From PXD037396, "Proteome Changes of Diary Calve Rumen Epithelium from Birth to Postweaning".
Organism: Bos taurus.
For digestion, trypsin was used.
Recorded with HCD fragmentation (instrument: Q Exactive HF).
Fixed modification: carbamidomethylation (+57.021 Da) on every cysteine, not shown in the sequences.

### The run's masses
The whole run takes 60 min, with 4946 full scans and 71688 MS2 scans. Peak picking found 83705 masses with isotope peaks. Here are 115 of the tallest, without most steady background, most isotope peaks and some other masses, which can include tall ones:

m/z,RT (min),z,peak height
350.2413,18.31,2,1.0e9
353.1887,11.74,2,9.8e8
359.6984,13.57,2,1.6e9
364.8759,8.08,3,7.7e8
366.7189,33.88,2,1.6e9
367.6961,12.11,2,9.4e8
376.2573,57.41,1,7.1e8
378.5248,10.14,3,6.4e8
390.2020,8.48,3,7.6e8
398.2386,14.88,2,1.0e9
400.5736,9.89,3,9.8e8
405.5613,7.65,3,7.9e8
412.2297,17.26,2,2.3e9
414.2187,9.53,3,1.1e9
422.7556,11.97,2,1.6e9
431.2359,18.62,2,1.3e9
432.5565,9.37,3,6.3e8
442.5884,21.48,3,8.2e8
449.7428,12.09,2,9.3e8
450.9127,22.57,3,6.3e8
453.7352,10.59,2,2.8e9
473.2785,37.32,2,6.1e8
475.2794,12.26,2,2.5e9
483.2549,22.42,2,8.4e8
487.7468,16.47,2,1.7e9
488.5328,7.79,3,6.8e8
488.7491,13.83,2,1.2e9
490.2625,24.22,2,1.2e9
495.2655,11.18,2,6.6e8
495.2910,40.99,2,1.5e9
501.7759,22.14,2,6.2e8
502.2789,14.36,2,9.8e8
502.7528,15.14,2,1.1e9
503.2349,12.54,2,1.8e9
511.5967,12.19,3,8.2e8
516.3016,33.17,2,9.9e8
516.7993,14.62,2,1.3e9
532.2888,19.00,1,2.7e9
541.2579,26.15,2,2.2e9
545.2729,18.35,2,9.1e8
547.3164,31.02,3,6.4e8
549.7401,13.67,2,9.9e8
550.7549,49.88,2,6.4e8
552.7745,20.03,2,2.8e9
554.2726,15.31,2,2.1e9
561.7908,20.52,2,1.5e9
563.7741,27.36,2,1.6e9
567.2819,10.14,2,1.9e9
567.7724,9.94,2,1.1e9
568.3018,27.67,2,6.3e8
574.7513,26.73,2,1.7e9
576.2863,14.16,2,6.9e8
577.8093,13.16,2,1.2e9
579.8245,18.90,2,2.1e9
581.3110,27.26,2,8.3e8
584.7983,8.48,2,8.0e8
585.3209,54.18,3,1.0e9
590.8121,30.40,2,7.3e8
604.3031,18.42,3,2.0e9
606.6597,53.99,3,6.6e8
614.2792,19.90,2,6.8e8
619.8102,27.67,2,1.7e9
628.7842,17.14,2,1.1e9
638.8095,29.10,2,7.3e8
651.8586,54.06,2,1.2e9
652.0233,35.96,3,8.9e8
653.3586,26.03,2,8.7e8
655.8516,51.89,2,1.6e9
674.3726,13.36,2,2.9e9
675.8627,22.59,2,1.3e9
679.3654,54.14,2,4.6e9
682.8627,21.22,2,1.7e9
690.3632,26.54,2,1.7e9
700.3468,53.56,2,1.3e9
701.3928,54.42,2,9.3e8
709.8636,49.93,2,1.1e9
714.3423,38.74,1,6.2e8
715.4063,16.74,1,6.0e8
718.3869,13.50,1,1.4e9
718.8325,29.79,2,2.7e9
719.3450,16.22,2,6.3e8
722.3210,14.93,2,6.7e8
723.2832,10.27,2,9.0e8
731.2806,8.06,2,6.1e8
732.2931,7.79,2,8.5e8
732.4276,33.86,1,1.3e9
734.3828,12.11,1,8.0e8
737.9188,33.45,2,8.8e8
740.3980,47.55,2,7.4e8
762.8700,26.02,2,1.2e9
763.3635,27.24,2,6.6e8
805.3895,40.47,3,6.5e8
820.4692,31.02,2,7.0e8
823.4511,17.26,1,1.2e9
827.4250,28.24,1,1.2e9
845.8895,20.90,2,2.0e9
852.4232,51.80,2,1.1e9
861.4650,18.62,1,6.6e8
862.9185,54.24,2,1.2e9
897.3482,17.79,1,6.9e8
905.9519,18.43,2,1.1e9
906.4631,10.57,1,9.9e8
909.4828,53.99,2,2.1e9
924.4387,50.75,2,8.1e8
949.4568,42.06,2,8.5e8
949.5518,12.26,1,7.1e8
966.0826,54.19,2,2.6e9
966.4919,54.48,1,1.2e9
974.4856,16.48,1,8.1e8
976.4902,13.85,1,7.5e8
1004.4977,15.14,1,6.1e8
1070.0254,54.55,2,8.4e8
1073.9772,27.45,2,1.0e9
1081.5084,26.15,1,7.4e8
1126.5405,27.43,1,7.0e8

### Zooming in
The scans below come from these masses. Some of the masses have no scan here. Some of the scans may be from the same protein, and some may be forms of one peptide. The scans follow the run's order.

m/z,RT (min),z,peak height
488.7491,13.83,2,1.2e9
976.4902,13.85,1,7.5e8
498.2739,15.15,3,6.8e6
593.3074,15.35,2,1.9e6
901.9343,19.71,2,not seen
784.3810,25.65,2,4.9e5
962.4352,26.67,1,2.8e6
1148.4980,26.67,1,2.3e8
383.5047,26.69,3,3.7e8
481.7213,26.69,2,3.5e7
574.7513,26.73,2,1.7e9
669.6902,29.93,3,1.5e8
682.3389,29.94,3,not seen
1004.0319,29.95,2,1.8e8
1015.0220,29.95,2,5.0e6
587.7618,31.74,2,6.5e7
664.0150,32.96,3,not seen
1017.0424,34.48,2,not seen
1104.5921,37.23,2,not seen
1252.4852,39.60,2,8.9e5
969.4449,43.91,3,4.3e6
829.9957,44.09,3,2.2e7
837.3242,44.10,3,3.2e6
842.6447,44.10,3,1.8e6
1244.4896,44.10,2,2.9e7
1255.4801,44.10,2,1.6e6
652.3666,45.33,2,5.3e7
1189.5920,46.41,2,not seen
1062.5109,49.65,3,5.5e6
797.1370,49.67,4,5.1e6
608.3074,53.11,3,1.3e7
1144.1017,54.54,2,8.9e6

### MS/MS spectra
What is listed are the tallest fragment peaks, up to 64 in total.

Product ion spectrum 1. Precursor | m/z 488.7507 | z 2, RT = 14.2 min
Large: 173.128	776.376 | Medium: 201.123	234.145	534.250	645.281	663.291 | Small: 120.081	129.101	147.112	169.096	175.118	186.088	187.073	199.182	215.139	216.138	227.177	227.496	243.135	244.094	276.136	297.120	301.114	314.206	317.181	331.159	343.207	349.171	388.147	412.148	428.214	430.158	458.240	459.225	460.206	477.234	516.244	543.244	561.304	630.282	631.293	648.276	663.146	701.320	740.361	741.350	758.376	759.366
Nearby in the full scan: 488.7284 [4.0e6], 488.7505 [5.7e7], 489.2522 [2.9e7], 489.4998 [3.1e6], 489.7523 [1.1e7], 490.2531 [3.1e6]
Best hit: SLLEGQDSK (very strong)
Marked peaks:
129.10 → y1-H2O
147.11 → y1
173.13 → a2
186.09 → internal GQ
187.07 → internal EG
199.18 → internal LL-CO
201.12 → b2
215.14 → internal LE-CO
227.18 → internal LL
234.15 → y2
243.14 → internal LE
244.09 → internal QD
301.11 → internal GQD
314.21 → b3
331.16 → y3-H2O
349.17 → y3
388.15 → internal GQDS
428.21 → internal LEGQ
430.16 → internal EGQD
459.23 → y4-H2O
460.21 → y4-NH3
477.23 → y4
516.24 → y5-H2O
534.25 → y5
645.28 → y6-H2O
663.29 → y6
776.38 → y7

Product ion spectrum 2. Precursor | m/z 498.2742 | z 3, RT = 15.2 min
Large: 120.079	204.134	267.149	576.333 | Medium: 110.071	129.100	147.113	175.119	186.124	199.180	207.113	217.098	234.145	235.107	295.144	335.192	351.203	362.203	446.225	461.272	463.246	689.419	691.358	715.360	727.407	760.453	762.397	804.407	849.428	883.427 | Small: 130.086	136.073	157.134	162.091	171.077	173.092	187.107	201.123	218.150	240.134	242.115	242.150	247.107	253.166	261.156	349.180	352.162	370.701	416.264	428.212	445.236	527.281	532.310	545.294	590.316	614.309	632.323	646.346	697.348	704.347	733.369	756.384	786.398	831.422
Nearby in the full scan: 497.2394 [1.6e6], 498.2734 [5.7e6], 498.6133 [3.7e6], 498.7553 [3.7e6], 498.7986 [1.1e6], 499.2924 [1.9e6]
Best hit: KEVTSSTALIQTSK (very strong)
Marked peaks:
129.10 → y1-H2O
130.09 → y1-NH3
147.11 → y1
234.15 → y2
240.13 → b2-H2O
335.19 → y3
445.24 → y4-H2O
446.23 → y4-NH3
463.25 → y4
527.28 → b5-H2O
545.29 → b5
576.33 → y5
614.31 → b6-H2O
632.32 → b6
689.42 → y6
715.36 → b7-H2O
733.37 → b7
760.45 → y7
786.40 → b8-H2O
804.41 → b8

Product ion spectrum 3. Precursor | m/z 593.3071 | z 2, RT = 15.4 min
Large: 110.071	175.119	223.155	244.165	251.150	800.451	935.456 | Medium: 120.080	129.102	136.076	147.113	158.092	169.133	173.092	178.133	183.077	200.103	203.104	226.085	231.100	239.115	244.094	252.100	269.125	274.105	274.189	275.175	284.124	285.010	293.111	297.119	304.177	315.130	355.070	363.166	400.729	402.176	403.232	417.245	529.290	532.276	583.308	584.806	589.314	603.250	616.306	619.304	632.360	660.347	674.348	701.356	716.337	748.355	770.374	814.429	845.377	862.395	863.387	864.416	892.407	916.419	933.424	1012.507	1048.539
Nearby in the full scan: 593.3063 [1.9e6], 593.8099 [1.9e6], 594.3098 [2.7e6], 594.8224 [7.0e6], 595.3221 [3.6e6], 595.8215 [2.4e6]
Best hit: ENAAPATLEAAK (strong)
Marked peaks:
129.10 → y1-H2O
147.11 → y1
226.09 → b2-H2O
244.09 → b2
297.12 → b3-H2O
315.13 → b3
400.73 → y8 2+
632.36 → y6
800.45 → y8
Probable second peptide in the scan: HIAFTPESQR, charge 2, m/z 593.30; its peaks: y1 175.12, b2 251.15, y5 616.31, y7 864.42, y8 935.46, y9 1048.54

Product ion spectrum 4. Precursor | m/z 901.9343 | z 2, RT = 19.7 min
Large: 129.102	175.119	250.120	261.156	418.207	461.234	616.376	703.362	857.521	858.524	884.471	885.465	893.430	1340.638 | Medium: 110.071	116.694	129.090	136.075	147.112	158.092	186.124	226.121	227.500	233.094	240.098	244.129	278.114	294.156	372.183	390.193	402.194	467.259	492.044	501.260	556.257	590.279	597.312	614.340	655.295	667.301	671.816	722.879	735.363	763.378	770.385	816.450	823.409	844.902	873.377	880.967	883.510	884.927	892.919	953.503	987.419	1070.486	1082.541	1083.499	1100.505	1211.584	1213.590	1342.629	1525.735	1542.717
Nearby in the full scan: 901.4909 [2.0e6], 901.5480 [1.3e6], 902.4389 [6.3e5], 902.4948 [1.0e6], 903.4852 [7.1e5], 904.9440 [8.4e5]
Best hit: NYGKEEEHILEAENK (very strong)
Marked peaks:
110.07 → imm(H)
129.10 → y1-H2O
136.08 → imm(Y)
147.11 → y1
186.12 → internal GK
244.13 → y2-NH3
250.12 → a2
261.16 → y2
278.11 → b2
372.18 → y3-H2O
390.19 → y3
461.23 → y4
590.28 → y5
671.82 → b11 2+
703.36 → y6
763.38 → y13 2+
816.45 → y7
844.90 → y14 2+
892.92 → precursor-H2O 2+
893.43 → precursor-NH3 2+
953.50 → y8
987.42 → b8
1082.54 → y9
1100.51 → b9
1211.58 → y10
1213.59 → b10
1340.64 → y11
1342.63 → b11
1525.74 → y13
1542.72 → b13

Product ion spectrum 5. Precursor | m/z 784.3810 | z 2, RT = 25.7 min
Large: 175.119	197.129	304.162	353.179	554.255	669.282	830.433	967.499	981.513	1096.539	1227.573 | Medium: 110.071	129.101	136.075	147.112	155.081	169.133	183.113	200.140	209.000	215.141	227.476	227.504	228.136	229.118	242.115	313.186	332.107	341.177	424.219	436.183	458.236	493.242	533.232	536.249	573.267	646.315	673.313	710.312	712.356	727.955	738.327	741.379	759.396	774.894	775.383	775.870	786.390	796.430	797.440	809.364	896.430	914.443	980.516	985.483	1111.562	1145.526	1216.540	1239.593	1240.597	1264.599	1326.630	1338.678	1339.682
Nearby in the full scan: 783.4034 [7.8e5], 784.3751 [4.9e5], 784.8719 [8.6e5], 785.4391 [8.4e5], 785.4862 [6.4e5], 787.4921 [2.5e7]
Best hit: SGPVMEHALLNDER (very strong)
Marked peaks:
110.07 → imm(H)
155.08 → internal GP
169.13 → internal PV-CO
175.12 → y1
197.13 → internal PV
200.14 → internal LN-CO
228.14 → internal LN
242.12 → b3
304.16 → y2
313.19 → a4
341.18 → b4
533.23 → y4
646.32 → y5
712.36 → y12 2+
738.33 → b7
741.38 → y6-H2O
759.40 → y6
775.38 → precursor-H2O 2+
775.87 → precursor-NH3 2+
809.36 → b8
830.43 → y7
967.50 → y8
1096.54 → y9
1227.57 → y10
1264.60 → b12
1326.63 → y11

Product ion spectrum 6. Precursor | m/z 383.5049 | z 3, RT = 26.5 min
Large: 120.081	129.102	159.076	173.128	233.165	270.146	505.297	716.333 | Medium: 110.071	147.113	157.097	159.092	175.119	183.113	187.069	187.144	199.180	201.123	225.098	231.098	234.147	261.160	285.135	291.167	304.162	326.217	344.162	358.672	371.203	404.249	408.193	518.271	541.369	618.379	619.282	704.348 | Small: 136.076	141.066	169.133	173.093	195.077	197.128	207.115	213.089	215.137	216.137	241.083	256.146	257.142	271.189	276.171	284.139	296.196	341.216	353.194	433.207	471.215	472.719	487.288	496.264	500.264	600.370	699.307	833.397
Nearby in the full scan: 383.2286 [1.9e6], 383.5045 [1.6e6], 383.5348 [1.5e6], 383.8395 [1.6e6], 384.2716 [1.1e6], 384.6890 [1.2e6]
Best hit: DAEEWFHSK (very strong)
Marked peaks:
110.07 → imm(H)
120.08 → imm(F)
129.10 → y1-H2O
147.11 → y1
159.08 → a2
159.09 → imm(W)
187.07 → b2
216.14 → y2-H2O
234.15 → y2
344.16 → y5-NH3 2+
353.19 → y3-H2O
371.20 → y3
408.19 → y6-H2O 2+
471.22 → internal WFH
472.72 → y7-H2O 2+
500.26 → y4-H2O
518.27 → y4
704.35 → y5
833.40 → y6
Probable second peptide in the scan: FLTLGSK, charge 2, m/z 383.23; its peaks: b2 261.16, y3 291.17, y4 404.25, y5 505.30, y6 618.38

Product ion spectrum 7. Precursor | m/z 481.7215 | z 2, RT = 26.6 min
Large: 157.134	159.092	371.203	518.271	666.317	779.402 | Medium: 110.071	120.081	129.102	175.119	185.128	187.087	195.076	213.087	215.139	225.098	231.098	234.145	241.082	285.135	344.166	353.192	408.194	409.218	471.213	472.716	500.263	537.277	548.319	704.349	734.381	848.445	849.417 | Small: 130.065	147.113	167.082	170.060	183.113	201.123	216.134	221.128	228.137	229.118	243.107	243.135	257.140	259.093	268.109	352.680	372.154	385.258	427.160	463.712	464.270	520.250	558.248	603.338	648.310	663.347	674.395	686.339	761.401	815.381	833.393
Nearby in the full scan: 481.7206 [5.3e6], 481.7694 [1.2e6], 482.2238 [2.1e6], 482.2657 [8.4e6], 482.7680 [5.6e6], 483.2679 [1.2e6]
Compared with scan 6, the neutral mass is about 186.06 Da lighter. The two peak together, so the shorter may have broken off the longer in the ion source. The peaks in common include scan 6's y1, y2, y3, y4, y5 and y6.
Best hit: EEWFHSK (very strong)
Marked peaks:
110.07 → imm(H)
120.08 → imm(F)
129.10 → y1-H2O
147.11 → y1
159.09 → imm(W)
216.13 → y2-H2O
225.10 → internal HS
231.10 → a2
234.15 → y2
241.08 → b2-H2O
257.14 → internal FH-CO
259.09 → b2
285.14 → internal FH
344.17 → y5-NH3 2+
352.68 → y5 2+
353.19 → y3-H2O
371.20 → y3
408.19 → y6-H2O 2+
427.16 → b3-H2O
471.21 → internal WFH
472.72 → precursor-H2O 2+
500.26 → y4-H2O
518.27 → y4
558.25 → internal WFHS
686.34 → y5-H2O
704.35 → y5
815.38 → y6-H2O
833.39 → y6

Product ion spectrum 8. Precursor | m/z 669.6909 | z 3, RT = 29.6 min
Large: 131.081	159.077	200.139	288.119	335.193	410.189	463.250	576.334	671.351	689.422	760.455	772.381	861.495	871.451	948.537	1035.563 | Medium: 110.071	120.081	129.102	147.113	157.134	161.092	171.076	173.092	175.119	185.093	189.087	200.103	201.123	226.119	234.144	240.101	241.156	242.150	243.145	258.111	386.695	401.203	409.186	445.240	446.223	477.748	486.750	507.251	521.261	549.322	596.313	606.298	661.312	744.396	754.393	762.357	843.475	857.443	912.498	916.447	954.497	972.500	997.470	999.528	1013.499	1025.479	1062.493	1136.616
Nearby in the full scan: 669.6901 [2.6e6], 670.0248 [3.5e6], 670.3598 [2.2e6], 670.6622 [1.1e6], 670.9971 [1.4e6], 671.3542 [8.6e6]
Relative to scan 2, this peptide measures about 514.25 Da heavier. Shared peaks include scan 2's y1, y2, y3, y4, y5, y6 and y7.
Best hit: SAELNKEVTSSTALIQTSK (very strong)
Marked peaks:
129.10 → y1-H2O
131.08 → a2
147.11 → y1
159.08 → b2
161.09 → internal TS-CO
171.08 → internal TS-H2O
173.09 → internal TA
189.09 → internal TS
201.12 → internal VT
234.14 → y2
242.15 → internal IQ
243.15 → internal NK
288.12 → b3
335.19 → y3
386.70 → b7 2+
401.20 → b4
445.24 → y4-H2O
446.22 → y4-NH3
463.25 → y4
477.75 → b9-H2O 2+
486.75 → b9 2+
521.26 → b10-H2O 2+
576.33 → y5
689.42 → y6
760.46 → y7
772.38 → b7
861.50 → y8
871.45 → b8
948.54 → y9
954.50 → b9-H2O
972.50 → b9
1035.56 → y10
1136.62 → y11

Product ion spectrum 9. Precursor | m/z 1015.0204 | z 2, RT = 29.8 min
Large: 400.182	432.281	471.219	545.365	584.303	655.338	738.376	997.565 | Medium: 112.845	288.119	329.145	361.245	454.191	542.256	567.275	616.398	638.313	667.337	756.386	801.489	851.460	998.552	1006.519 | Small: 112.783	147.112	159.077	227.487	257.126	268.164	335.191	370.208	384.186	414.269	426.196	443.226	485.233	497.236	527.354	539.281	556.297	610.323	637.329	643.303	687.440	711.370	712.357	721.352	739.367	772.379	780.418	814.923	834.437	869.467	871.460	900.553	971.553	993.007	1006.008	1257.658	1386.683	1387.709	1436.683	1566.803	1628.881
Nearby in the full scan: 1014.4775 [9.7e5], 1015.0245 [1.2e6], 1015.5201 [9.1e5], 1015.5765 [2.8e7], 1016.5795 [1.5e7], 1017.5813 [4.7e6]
Best hit: none found

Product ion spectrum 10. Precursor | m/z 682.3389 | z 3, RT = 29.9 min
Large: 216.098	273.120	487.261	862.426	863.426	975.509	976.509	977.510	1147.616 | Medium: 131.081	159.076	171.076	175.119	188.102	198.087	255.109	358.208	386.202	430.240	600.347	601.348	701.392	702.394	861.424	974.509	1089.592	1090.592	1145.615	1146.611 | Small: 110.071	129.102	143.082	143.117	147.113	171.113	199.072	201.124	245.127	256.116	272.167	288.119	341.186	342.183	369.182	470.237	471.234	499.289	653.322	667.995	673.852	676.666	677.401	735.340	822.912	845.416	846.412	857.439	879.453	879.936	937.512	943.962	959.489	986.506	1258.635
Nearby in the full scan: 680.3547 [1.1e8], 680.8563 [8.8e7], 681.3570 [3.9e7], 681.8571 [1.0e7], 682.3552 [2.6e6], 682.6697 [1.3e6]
Best hit: no reliable match

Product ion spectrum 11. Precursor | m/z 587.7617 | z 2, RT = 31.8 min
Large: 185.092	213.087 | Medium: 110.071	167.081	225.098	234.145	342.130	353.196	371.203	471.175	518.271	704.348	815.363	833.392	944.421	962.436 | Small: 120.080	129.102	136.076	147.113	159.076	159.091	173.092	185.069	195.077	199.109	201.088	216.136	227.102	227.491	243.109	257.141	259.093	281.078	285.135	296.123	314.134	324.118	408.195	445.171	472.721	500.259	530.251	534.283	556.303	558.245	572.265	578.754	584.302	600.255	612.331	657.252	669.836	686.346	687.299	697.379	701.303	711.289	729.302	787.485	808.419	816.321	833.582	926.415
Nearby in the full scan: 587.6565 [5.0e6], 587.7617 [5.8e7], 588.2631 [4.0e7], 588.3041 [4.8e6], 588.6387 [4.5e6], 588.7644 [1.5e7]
Compared with scan 6, the neutral mass is about 26.02 Da heavier. Recurring here: scan 6's y1, y2, y3, y4, y5 and y6. Shifted by that mass: that scan's b2 to 213.09.
Best hit: (+26.02)-DAEEWFHSK (moderate)
Marked peaks:
110.07 → imm(H)
120.08 → imm(F)
129.10 → y1-H2O
147.11 → y1
159.09 → imm(W)
173.09 → internal AE-CO
185.09 → a2
195.08 → b2-H2O
201.09 → internal AE
213.09 → b2
216.14 → y2-H2O
225.10 → internal HS
234.15 → y2
257.14 → internal FH-CO
259.09 → internal EE
285.14 → internal FH
314.13 → a3
324.12 → b3-H2O
342.13 → b3
353.20 → y3-H2O
371.20 → y3
408.20 → y6-H2O 2+
445.17 → internal EEW
471.18 → b4
472.72 → y7-H2O 2+
500.26 → y4-H2O
518.27 → y4
558.25 → internal WFHS
578.75 → precursor-H2O 2+
600.26 → internal EWFH
657.25 → b5
686.35 → y5-H2O
704.35 → y5
833.39 → y6
944.42 → y7-H2O
962.44 → y7

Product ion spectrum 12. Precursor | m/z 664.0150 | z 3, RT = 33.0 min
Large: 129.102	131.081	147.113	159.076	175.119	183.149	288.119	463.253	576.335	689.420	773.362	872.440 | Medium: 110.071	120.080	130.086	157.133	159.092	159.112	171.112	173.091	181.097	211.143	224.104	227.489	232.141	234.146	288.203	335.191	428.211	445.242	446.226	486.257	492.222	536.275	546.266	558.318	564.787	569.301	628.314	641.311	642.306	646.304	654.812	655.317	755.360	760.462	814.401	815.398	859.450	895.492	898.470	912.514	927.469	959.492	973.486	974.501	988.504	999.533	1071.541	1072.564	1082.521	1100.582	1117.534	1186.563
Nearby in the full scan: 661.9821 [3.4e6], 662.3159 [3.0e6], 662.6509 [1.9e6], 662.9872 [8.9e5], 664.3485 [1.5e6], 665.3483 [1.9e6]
Against scan 8, this peptide measures about 17.03 Da lighter. Shared peaks include scan 8's b3, y1, y2, y3, y4, y5, y6 and y7. Moved by the same mass: that scan's b7 to 755.36.
Best hit: SAELN(-17.03)KEVTSSTALIQTSK (moderate)
Marked peaks:
129.10 → y1-H2O
130.09 → y1-NH3
131.08 → a2
147.11 → y1
159.08 → b2
159.09 → y3-H2O 2+
234.15 → y2
288.12 → b3
335.19 → y3
445.24 → y4-H2O
446.23 → y4-NH3
463.25 → y4
558.32 → y5-H2O
576.34 → y5
642.31 → b13-H2O 2+
689.42 → y6
755.36 → b7
760.46 → y7

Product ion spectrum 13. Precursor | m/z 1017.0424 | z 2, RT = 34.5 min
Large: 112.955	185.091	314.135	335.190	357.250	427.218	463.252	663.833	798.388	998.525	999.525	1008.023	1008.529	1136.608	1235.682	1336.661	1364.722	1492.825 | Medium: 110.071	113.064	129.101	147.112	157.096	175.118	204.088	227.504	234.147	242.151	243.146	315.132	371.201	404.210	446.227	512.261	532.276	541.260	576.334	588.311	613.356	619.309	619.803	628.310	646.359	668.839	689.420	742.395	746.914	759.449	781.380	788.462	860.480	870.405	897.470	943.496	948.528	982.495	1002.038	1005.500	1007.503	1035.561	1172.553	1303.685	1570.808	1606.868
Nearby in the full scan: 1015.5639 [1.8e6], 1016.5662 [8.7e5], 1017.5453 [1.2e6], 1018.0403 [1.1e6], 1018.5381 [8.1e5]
Relative to scan 8, the neutral mass is about 26.02 Da heavier. Shared peaks include scan 8's y2, y3, y4, y5, y6, y9, y10 and y11. Moved by the same mass: that scan's b2 to 185.09, b3 to 314.14, b4 to 427.22, b7 to 798.39, b8 to 897.47.
Best hit: (+26.02)-SAELNKEVTSSTALIQTSK (moderate)
Marked peaks:
129.10 → y1-H2O
147.11 → y1
157.10 → a2
185.09 → b2
234.15 → y2
242.15 → internal IQ
243.15 → internal NK
314.14 → b3
335.19 → y3
427.22 → b4
446.23 → y4-NH3
463.25 → y4
541.26 → b5
576.33 → y5
628.31 → b12-H2O 2+
663.83 → b13-H2O 2+
689.42 → y6
746.91 → y14 2+
781.38 → b7-NH3
798.39 → b7
860.48 → y16 2+
897.47 → b8
948.53 → y9
998.53 → b9
1008.02 → precursor-H2O 2+
1008.53 → precursor-NH3 2+
1035.56 → y10
1136.61 → y11
1235.68 → y12
1364.72 → y13
1492.83 → y14
1570.81 → b15
1606.87 → y15

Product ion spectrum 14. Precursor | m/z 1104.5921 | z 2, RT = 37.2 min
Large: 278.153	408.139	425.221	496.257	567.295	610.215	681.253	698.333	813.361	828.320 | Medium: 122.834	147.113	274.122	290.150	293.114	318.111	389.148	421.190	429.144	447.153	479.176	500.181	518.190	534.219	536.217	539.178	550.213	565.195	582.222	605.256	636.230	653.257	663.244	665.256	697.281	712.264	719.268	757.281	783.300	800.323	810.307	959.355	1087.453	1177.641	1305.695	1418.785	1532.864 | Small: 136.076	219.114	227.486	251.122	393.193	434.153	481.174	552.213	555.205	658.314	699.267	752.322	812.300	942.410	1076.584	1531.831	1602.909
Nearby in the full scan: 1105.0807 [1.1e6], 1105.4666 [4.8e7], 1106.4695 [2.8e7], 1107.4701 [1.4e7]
Best hit: EVTSSTALIQTSKTEITELR as its M+1 isotope (moderate)
Marked peaks:
658.31 → b7-H2O
1076.58 → y9
1177.64 → y10
1305.70 → y11
1418.79 → y12
1602.91 → y14

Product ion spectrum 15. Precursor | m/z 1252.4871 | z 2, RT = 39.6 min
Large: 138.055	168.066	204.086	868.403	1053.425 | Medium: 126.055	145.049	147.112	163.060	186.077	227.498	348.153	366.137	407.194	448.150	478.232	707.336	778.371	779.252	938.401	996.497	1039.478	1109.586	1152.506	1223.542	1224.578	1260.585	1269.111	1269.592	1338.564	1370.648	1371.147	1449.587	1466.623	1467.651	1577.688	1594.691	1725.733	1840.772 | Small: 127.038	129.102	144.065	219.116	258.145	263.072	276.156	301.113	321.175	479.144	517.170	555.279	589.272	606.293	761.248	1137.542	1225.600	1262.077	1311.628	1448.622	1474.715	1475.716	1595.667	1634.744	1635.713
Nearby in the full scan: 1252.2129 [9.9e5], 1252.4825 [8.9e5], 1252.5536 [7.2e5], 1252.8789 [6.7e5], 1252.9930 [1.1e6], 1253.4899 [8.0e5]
Best hit: NADM(+15.99)SEDMQQDAVDCATQAMEK (very strong)
Marked peaks:
129.10 → y1-H2O
147.11 → y1
258.15 → y2-H2O
276.16 → y2
301.11 → b3
407.19 → y3
448.15 → b4
478.23 → y4
479.14 → internal DM(+15.99)SE
517.17 → b5-H2O
589.27 → y5-NH3
606.29 → y5
707.34 → y6
761.25 → b7-H2O
778.37 → y7
779.25 → b7
938.40 → y8
1053.43 → y9
1152.51 → y10
1223.54 → y11
1338.56 → y12
1448.62 → y13-H2O
1449.59 → y13-NH3
1466.62 → y13
1594.69 → y14
1725.73 → y15
1840.77 → y16

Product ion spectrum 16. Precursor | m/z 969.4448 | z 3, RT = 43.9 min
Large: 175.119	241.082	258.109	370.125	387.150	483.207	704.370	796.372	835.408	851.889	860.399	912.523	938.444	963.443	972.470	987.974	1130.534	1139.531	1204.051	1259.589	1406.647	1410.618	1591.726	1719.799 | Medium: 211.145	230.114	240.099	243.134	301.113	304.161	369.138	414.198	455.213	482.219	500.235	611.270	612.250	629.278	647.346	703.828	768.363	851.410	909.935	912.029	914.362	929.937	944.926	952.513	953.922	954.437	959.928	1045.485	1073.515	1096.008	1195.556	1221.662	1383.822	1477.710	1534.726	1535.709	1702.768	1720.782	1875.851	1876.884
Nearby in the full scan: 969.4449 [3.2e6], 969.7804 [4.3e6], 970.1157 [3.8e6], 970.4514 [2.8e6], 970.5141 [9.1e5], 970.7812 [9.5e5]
Best hit: QEELESTDVGVQGGAFEGTHMGPFVER (very strong)
Marked peaks:
175.12 → y1
230.11 → a2
240.10 → b2-H2O
241.08 → b2-NH3
243.13 → internal EL
258.11 → b2
304.16 → y2
369.14 → b3-H2O
370.13 → b3-NH3
387.15 → b3
482.22 → b4-H2O
483.21 → b4-NH3
500.24 → b4
611.27 → b5-H2O
612.25 → b5-NH3
629.28 → b5
647.35 → y5
703.83 → y12 2+
704.37 → y6
796.37 → y15 2+
835.41 → y7
851.89 → y16-NH3 2+
860.40 → y16 2+
909.94 → y17 2+
914.36 → b8-H2O
929.94 → y18-NH3 2+
938.44 → y18 2+
963.44 → precursor-H2O 3+
972.47 → y8
987.97 → y19 2+
1045.49 → y20 2+
1073.52 → y9
1096.01 → y21 2+
1130.53 → y10
1139.53 → y22 2+
1204.05 → y23 2+
1259.59 → y11
1406.65 → y12
1534.73 → y14
1591.73 → y15
1702.77 → y16-NH3
1719.80 → y16
1875.85 → y18

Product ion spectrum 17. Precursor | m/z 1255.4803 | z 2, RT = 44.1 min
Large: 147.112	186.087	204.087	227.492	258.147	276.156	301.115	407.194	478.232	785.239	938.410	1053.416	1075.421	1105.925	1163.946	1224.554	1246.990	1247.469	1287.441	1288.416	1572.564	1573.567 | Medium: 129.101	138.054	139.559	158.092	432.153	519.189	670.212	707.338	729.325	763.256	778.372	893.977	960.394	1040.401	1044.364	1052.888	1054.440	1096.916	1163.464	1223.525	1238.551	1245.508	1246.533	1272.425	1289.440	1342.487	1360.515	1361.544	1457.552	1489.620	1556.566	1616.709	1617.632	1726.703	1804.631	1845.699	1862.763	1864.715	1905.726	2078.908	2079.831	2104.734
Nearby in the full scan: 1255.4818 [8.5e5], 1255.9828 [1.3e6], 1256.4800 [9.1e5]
Compared with scan 15, the neutral mass is about 5.99 Da heavier. The peaks in common include scan 15's y2, y3, y4, y6, y7, y8, y9 and y11. Moved by the same mass: scan 15's b7 to 785.24.
Best hit: NADMSEDMQQDAVDCATQAMEK and a sodium ion in place of a proton (+21.982 Da), position not fixed by the fragments (strong)
Marked peaks:
129.10 → y1-H2O
147.11 → y1
158.09 → a2
186.09 → b2
258.15 → y2-H2O
276.16 → y2
301.12 → b3
407.19 → y3
432.15 → b4
478.23 → y4
519.19 → b5
707.34 → y6
778.37 → y7
785.24 → b7
938.41 → y8
1053.42 → y9
1096.92 → y19-NH3 2+
1223.53 → y11
1246.99 → precursor-NH3 2+
1287.44 → b11
1457.55 → b13
1572.56 → b14
1573.57 → b14 M+1
1845.70 → y16-NH3
1862.76 → y16

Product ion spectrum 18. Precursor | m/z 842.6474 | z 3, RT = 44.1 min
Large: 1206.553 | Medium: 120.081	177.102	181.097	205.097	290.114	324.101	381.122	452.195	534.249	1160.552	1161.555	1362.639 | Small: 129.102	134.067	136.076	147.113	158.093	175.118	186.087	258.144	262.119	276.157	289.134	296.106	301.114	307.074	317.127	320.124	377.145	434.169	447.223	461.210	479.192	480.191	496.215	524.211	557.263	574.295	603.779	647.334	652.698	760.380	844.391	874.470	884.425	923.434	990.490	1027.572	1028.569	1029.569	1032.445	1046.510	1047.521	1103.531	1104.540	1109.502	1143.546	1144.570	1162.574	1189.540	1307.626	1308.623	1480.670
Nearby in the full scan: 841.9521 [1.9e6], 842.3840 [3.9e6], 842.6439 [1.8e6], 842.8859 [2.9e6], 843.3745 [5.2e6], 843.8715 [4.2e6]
Best hit: NADMSEDMQQDAVDCATQAMEK plus a potassium ion in place of a proton (+37.956 Da), site not determined (very weak)
Marked peaks:
129.10 → y1-H2O
147.11 → y1
158.09 → a2
186.09 → b2
258.14 → y2-H2O
276.16 → y2
301.11 → b3
461.21 → y4-NH3
760.38 → y7-H2O

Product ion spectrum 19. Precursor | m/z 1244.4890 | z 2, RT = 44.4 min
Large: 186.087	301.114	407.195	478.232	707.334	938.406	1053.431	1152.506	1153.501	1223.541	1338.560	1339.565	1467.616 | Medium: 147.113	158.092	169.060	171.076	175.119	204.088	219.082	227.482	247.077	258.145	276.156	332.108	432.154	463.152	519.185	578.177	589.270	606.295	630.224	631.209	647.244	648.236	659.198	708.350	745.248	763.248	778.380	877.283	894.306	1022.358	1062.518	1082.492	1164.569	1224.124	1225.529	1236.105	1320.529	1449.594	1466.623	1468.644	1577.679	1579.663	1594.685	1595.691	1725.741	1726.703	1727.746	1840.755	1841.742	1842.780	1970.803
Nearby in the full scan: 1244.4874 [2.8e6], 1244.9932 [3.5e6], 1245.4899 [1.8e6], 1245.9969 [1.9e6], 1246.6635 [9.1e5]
Compared with scan 15, this peptide measures about 16.00 Da lighter. Recurring here: that scan's y9, y10, y11, y12, y13, y14, y15 and y16. Shifted by that mass: that scan's b4 to 432.15, b7 to 763.25.
Best hit: NADMSEDMQQDAVDCATQAMEK (very strong)
Marked peaks:
147.11 → y1
158.09 → a2
169.06 → b2-NH3
186.09 → b2
258.15 → y2-H2O
276.16 → y2
301.11 → b3
332.11 → internal SED
407.20 → y3
432.15 → b4
463.15 → internal DMSE
478.23 → y4
519.19 → b5
589.27 → y5-NH3
606.30 → y5
630.22 → b6-H2O
631.21 → b6-NH3
648.24 → b6
707.33 → y6
745.25 → b7-H2O
763.25 → b7
778.38 → y7
877.28 → b8-NH3
894.31 → b8
938.41 → y8
1022.36 → b9
1053.43 → y9
1152.51 → y10
1153.50 → y10 M+1
1223.54 → y11
1338.56 → y12
1339.57 → y12 M+1
1449.59 → y13-NH3
1466.62 → y13
1467.62 → y13 M+1
1577.68 → y14-NH3
1594.69 → y14
1595.69 → y14 M+1
1725.74 → y15
1840.76 → y16
1841.74 → y16 M+1

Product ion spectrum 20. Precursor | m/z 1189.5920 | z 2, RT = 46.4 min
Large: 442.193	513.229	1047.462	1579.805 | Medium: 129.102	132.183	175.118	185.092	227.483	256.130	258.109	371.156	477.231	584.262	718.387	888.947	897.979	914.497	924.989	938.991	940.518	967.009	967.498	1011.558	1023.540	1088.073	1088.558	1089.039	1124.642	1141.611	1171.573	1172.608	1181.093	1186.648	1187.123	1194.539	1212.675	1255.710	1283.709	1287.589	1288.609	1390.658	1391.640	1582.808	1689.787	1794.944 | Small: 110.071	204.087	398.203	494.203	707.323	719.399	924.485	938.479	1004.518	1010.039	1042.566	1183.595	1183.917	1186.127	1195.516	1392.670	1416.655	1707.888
Best hit: (+42.01)-AAADAAASKPNEDLAPAAEALAAAR (strong)
Marked peaks:
175.12 → y1
185.09 → b2
256.13 → b3
258.11 → internal AAD
371.16 → b4
442.19 → b5
513.23 → b6
584.26 → b7
897.98 → y18 2+
924.49 → y19-H2O 2+
924.99 → y19-H2O 2+ M+1
940.52 → y10
1004.52 → y21 2+
1011.56 → y11
1088.56 → y23-H2O 2+
1089.04 → y23-NH3 2+
1124.64 → y12
1181.09 → precursor-NH3 2+
1579.81 → y16
1707.89 → y17
1794.94 → y18

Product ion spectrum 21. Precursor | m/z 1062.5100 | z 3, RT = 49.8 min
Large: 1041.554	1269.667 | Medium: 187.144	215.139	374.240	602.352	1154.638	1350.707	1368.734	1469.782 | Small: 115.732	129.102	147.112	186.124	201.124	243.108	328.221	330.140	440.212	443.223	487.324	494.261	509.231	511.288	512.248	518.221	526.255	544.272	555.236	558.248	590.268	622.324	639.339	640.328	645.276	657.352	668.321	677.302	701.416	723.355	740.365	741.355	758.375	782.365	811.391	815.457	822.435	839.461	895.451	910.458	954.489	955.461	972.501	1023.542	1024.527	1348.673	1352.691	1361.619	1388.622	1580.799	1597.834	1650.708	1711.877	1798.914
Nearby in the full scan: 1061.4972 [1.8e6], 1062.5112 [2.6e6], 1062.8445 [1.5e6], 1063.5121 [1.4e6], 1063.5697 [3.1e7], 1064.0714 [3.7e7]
Best hit: FGTFHSPALEDADFDGKPMVLVAGQYSTGK (strong)
Marked peaks:
129.10 → y1-H2O
147.11 → y1
186.12 → y2-H2O
544.27 → b10 2+
590.27 → b5
677.30 → b6
740.37 → y7
811.39 → y8
910.46 → y9
1023.54 → y10
1350.71 → y13
1388.62 → b13
1650.71 → b15

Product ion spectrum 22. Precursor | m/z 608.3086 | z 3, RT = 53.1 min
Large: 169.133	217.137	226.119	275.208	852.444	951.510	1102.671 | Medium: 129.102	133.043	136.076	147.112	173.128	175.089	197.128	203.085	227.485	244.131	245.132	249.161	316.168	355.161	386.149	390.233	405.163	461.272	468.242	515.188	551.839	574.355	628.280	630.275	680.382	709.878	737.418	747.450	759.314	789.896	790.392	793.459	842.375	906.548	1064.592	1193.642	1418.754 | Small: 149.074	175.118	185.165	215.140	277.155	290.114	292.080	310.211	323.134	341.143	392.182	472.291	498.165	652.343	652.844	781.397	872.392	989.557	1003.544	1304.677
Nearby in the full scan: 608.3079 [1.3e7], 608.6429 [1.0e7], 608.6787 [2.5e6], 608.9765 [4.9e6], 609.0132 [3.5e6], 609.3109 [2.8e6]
Best hit: LMCPQEIVDYIADKK (very strong)
Marked peaks:
129.10 → y1-H2O
133.04 → imm(C(cam))
136.08 → imm(Y)
147.11 → y1
217.14 → a2
226.12 → internal PQ
244.13 → internal DK
245.13 → b2
249.16 → internal YI-CO
275.21 → y2
277.16 → internal YI
292.08 → internal MC
355.16 → internal PQE
386.15 → internal CPQ
390.23 → y3
392.18 → internal DYI
405.16 → b3
461.27 → y4
468.24 → internal PQEI
515.19 → internal CPQE
574.36 → y5
630.28 → b5
652.34 → y11-H2O 2+
652.84 → y11-NH3 2+
709.88 → y12 2+
737.42 → y6
759.31 → b6
789.90 → y13 2+
790.39 → y13 2+ M+1
852.44 → y7
872.39 → b7
951.51 → y8
1064.59 → y9
1193.64 → y10
1304.68 → y11-NH3
1418.75 → y12
Probable second peptide in the scan: MALYGSVPVLLAHSPLR, charge 3, m/z 608.68; its peaks: y1 175.12, b2 203.09, b3 316.17, y4 472.29, y6 680.38, y8 906.55, y10 1102.67

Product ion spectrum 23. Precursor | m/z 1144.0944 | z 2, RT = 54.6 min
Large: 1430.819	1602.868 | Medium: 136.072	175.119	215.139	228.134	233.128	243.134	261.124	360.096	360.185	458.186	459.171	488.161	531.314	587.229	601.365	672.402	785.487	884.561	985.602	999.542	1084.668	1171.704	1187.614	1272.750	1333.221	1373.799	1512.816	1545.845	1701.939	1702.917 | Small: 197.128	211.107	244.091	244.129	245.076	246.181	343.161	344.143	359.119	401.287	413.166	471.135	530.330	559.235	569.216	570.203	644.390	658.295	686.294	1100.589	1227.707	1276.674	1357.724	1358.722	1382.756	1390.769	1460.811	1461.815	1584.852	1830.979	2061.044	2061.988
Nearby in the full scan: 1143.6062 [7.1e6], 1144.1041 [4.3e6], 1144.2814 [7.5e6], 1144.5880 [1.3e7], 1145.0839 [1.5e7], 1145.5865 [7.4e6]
Best hit: not identified

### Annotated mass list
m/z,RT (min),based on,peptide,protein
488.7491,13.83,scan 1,SLLEGQDSK,KRT13
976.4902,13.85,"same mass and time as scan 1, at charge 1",SLLEGQDSK,KRT13
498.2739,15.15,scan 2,KEVTSSTALIQTSK,KRT13
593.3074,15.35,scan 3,ENAAPATLEAAK,RAB11FIP1
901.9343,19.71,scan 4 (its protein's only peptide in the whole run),NYGKEEEHILEAENK,BCAP29 (rests on one peptide)
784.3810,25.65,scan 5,SGPVMEHALLNDER,LLGL2
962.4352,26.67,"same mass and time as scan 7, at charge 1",EEWFHSK,KRT13
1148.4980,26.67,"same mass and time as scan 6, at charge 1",DAEEWFHSK,KRT13
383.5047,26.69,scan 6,DAEEWFHSK,KRT13
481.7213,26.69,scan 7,EEWFHSK,KRT13
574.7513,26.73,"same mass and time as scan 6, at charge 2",DAEEWFHSK,KRT13
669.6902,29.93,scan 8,SAELNKEVTSSTALIQTSK,KRT13
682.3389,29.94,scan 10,unknown,-
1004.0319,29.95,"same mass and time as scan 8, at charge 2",SAELNKEVTSSTALIQTSK,KRT13
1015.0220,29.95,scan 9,unknown,-
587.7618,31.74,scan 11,(+26.02)-DAEEWFHSK (uncertain),"KRT13, if the peptide is right"
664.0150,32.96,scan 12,SAELN(-17.03)KEVTSSTALIQTSK (uncertain),"KRT13, if the peptide is right"
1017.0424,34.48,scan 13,(+26.02)-SAELNKEVTSSTALIQTSK (uncertain),"KRT13, if the peptide is right"
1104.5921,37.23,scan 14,EVTSSTALIQTSKTEITELR as its M+1 isotope (uncertain),"KRT13, if the peptide is right"
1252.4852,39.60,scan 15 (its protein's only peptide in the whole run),NADM(+15.99)SEDMQQDAVDCATQAMEK,DYNLL2 (rests on one peptide)
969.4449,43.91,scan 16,QEELESTDVGVQGGAFEGTHMGPFVER,EHD2
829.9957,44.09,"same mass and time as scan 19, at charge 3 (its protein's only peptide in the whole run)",NADMSEDMQQDAVDCATQAMEK,DYNLL2 (rests on one peptide)
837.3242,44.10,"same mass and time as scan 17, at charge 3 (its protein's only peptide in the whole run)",NADMSEDMQQDAVDCATQAMEK + a sodium ion in place of a proton (+21.982 Da) (site open),DYNLL2 (rests on one peptide)
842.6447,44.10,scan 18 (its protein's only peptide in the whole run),NADMSEDMQQDAVDCATQAMEK with a potassium ion in place of a proton (+37.956 Da); the site is not settled (only a guess),"DYNLL2, if the peptide is right (rests on one peptide)"
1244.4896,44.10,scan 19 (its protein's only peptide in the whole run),NADMSEDMQQDAVDCATQAMEK,DYNLL2 (rests on one peptide)
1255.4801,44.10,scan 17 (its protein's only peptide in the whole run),NADMSEDMQQDAVDCATQAMEK with a sodium ion in place of a proton (+21.982 Da) (unlocalised),DYNLL2 (rests on one peptide)
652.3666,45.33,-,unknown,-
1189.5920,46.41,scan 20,(+42.01)-AAADAAASKPNEDLAPAAEALAAAR,TP53RK
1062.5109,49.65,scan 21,FGTFHSPALEDADFDGKPMVLVAGQYSTGK,EHD2
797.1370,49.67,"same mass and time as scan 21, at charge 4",FGTFHSPALEDADFDGKPMVLVAGQYSTGK,EHD2
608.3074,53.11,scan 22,LMCPQEIVDYIADKK,NDUFAB1
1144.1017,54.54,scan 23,unknown,-

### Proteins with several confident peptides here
- Scans 1, 2, 6, 7 and 8: 5 peptides of IF rod domain-containing protein (KRT13, A0A3Q1LJB2). These scans cover residues 287-314 and 403-411 of its 415 residues. Scans 11, 12, 13 and 14 may belong here too.
- Scans 16 and 21: 2 peptides of EH-domain containing 2 (EHD2, Q2KJ47). These scans cover residues 42-71 and 399-425 of its 543 residues.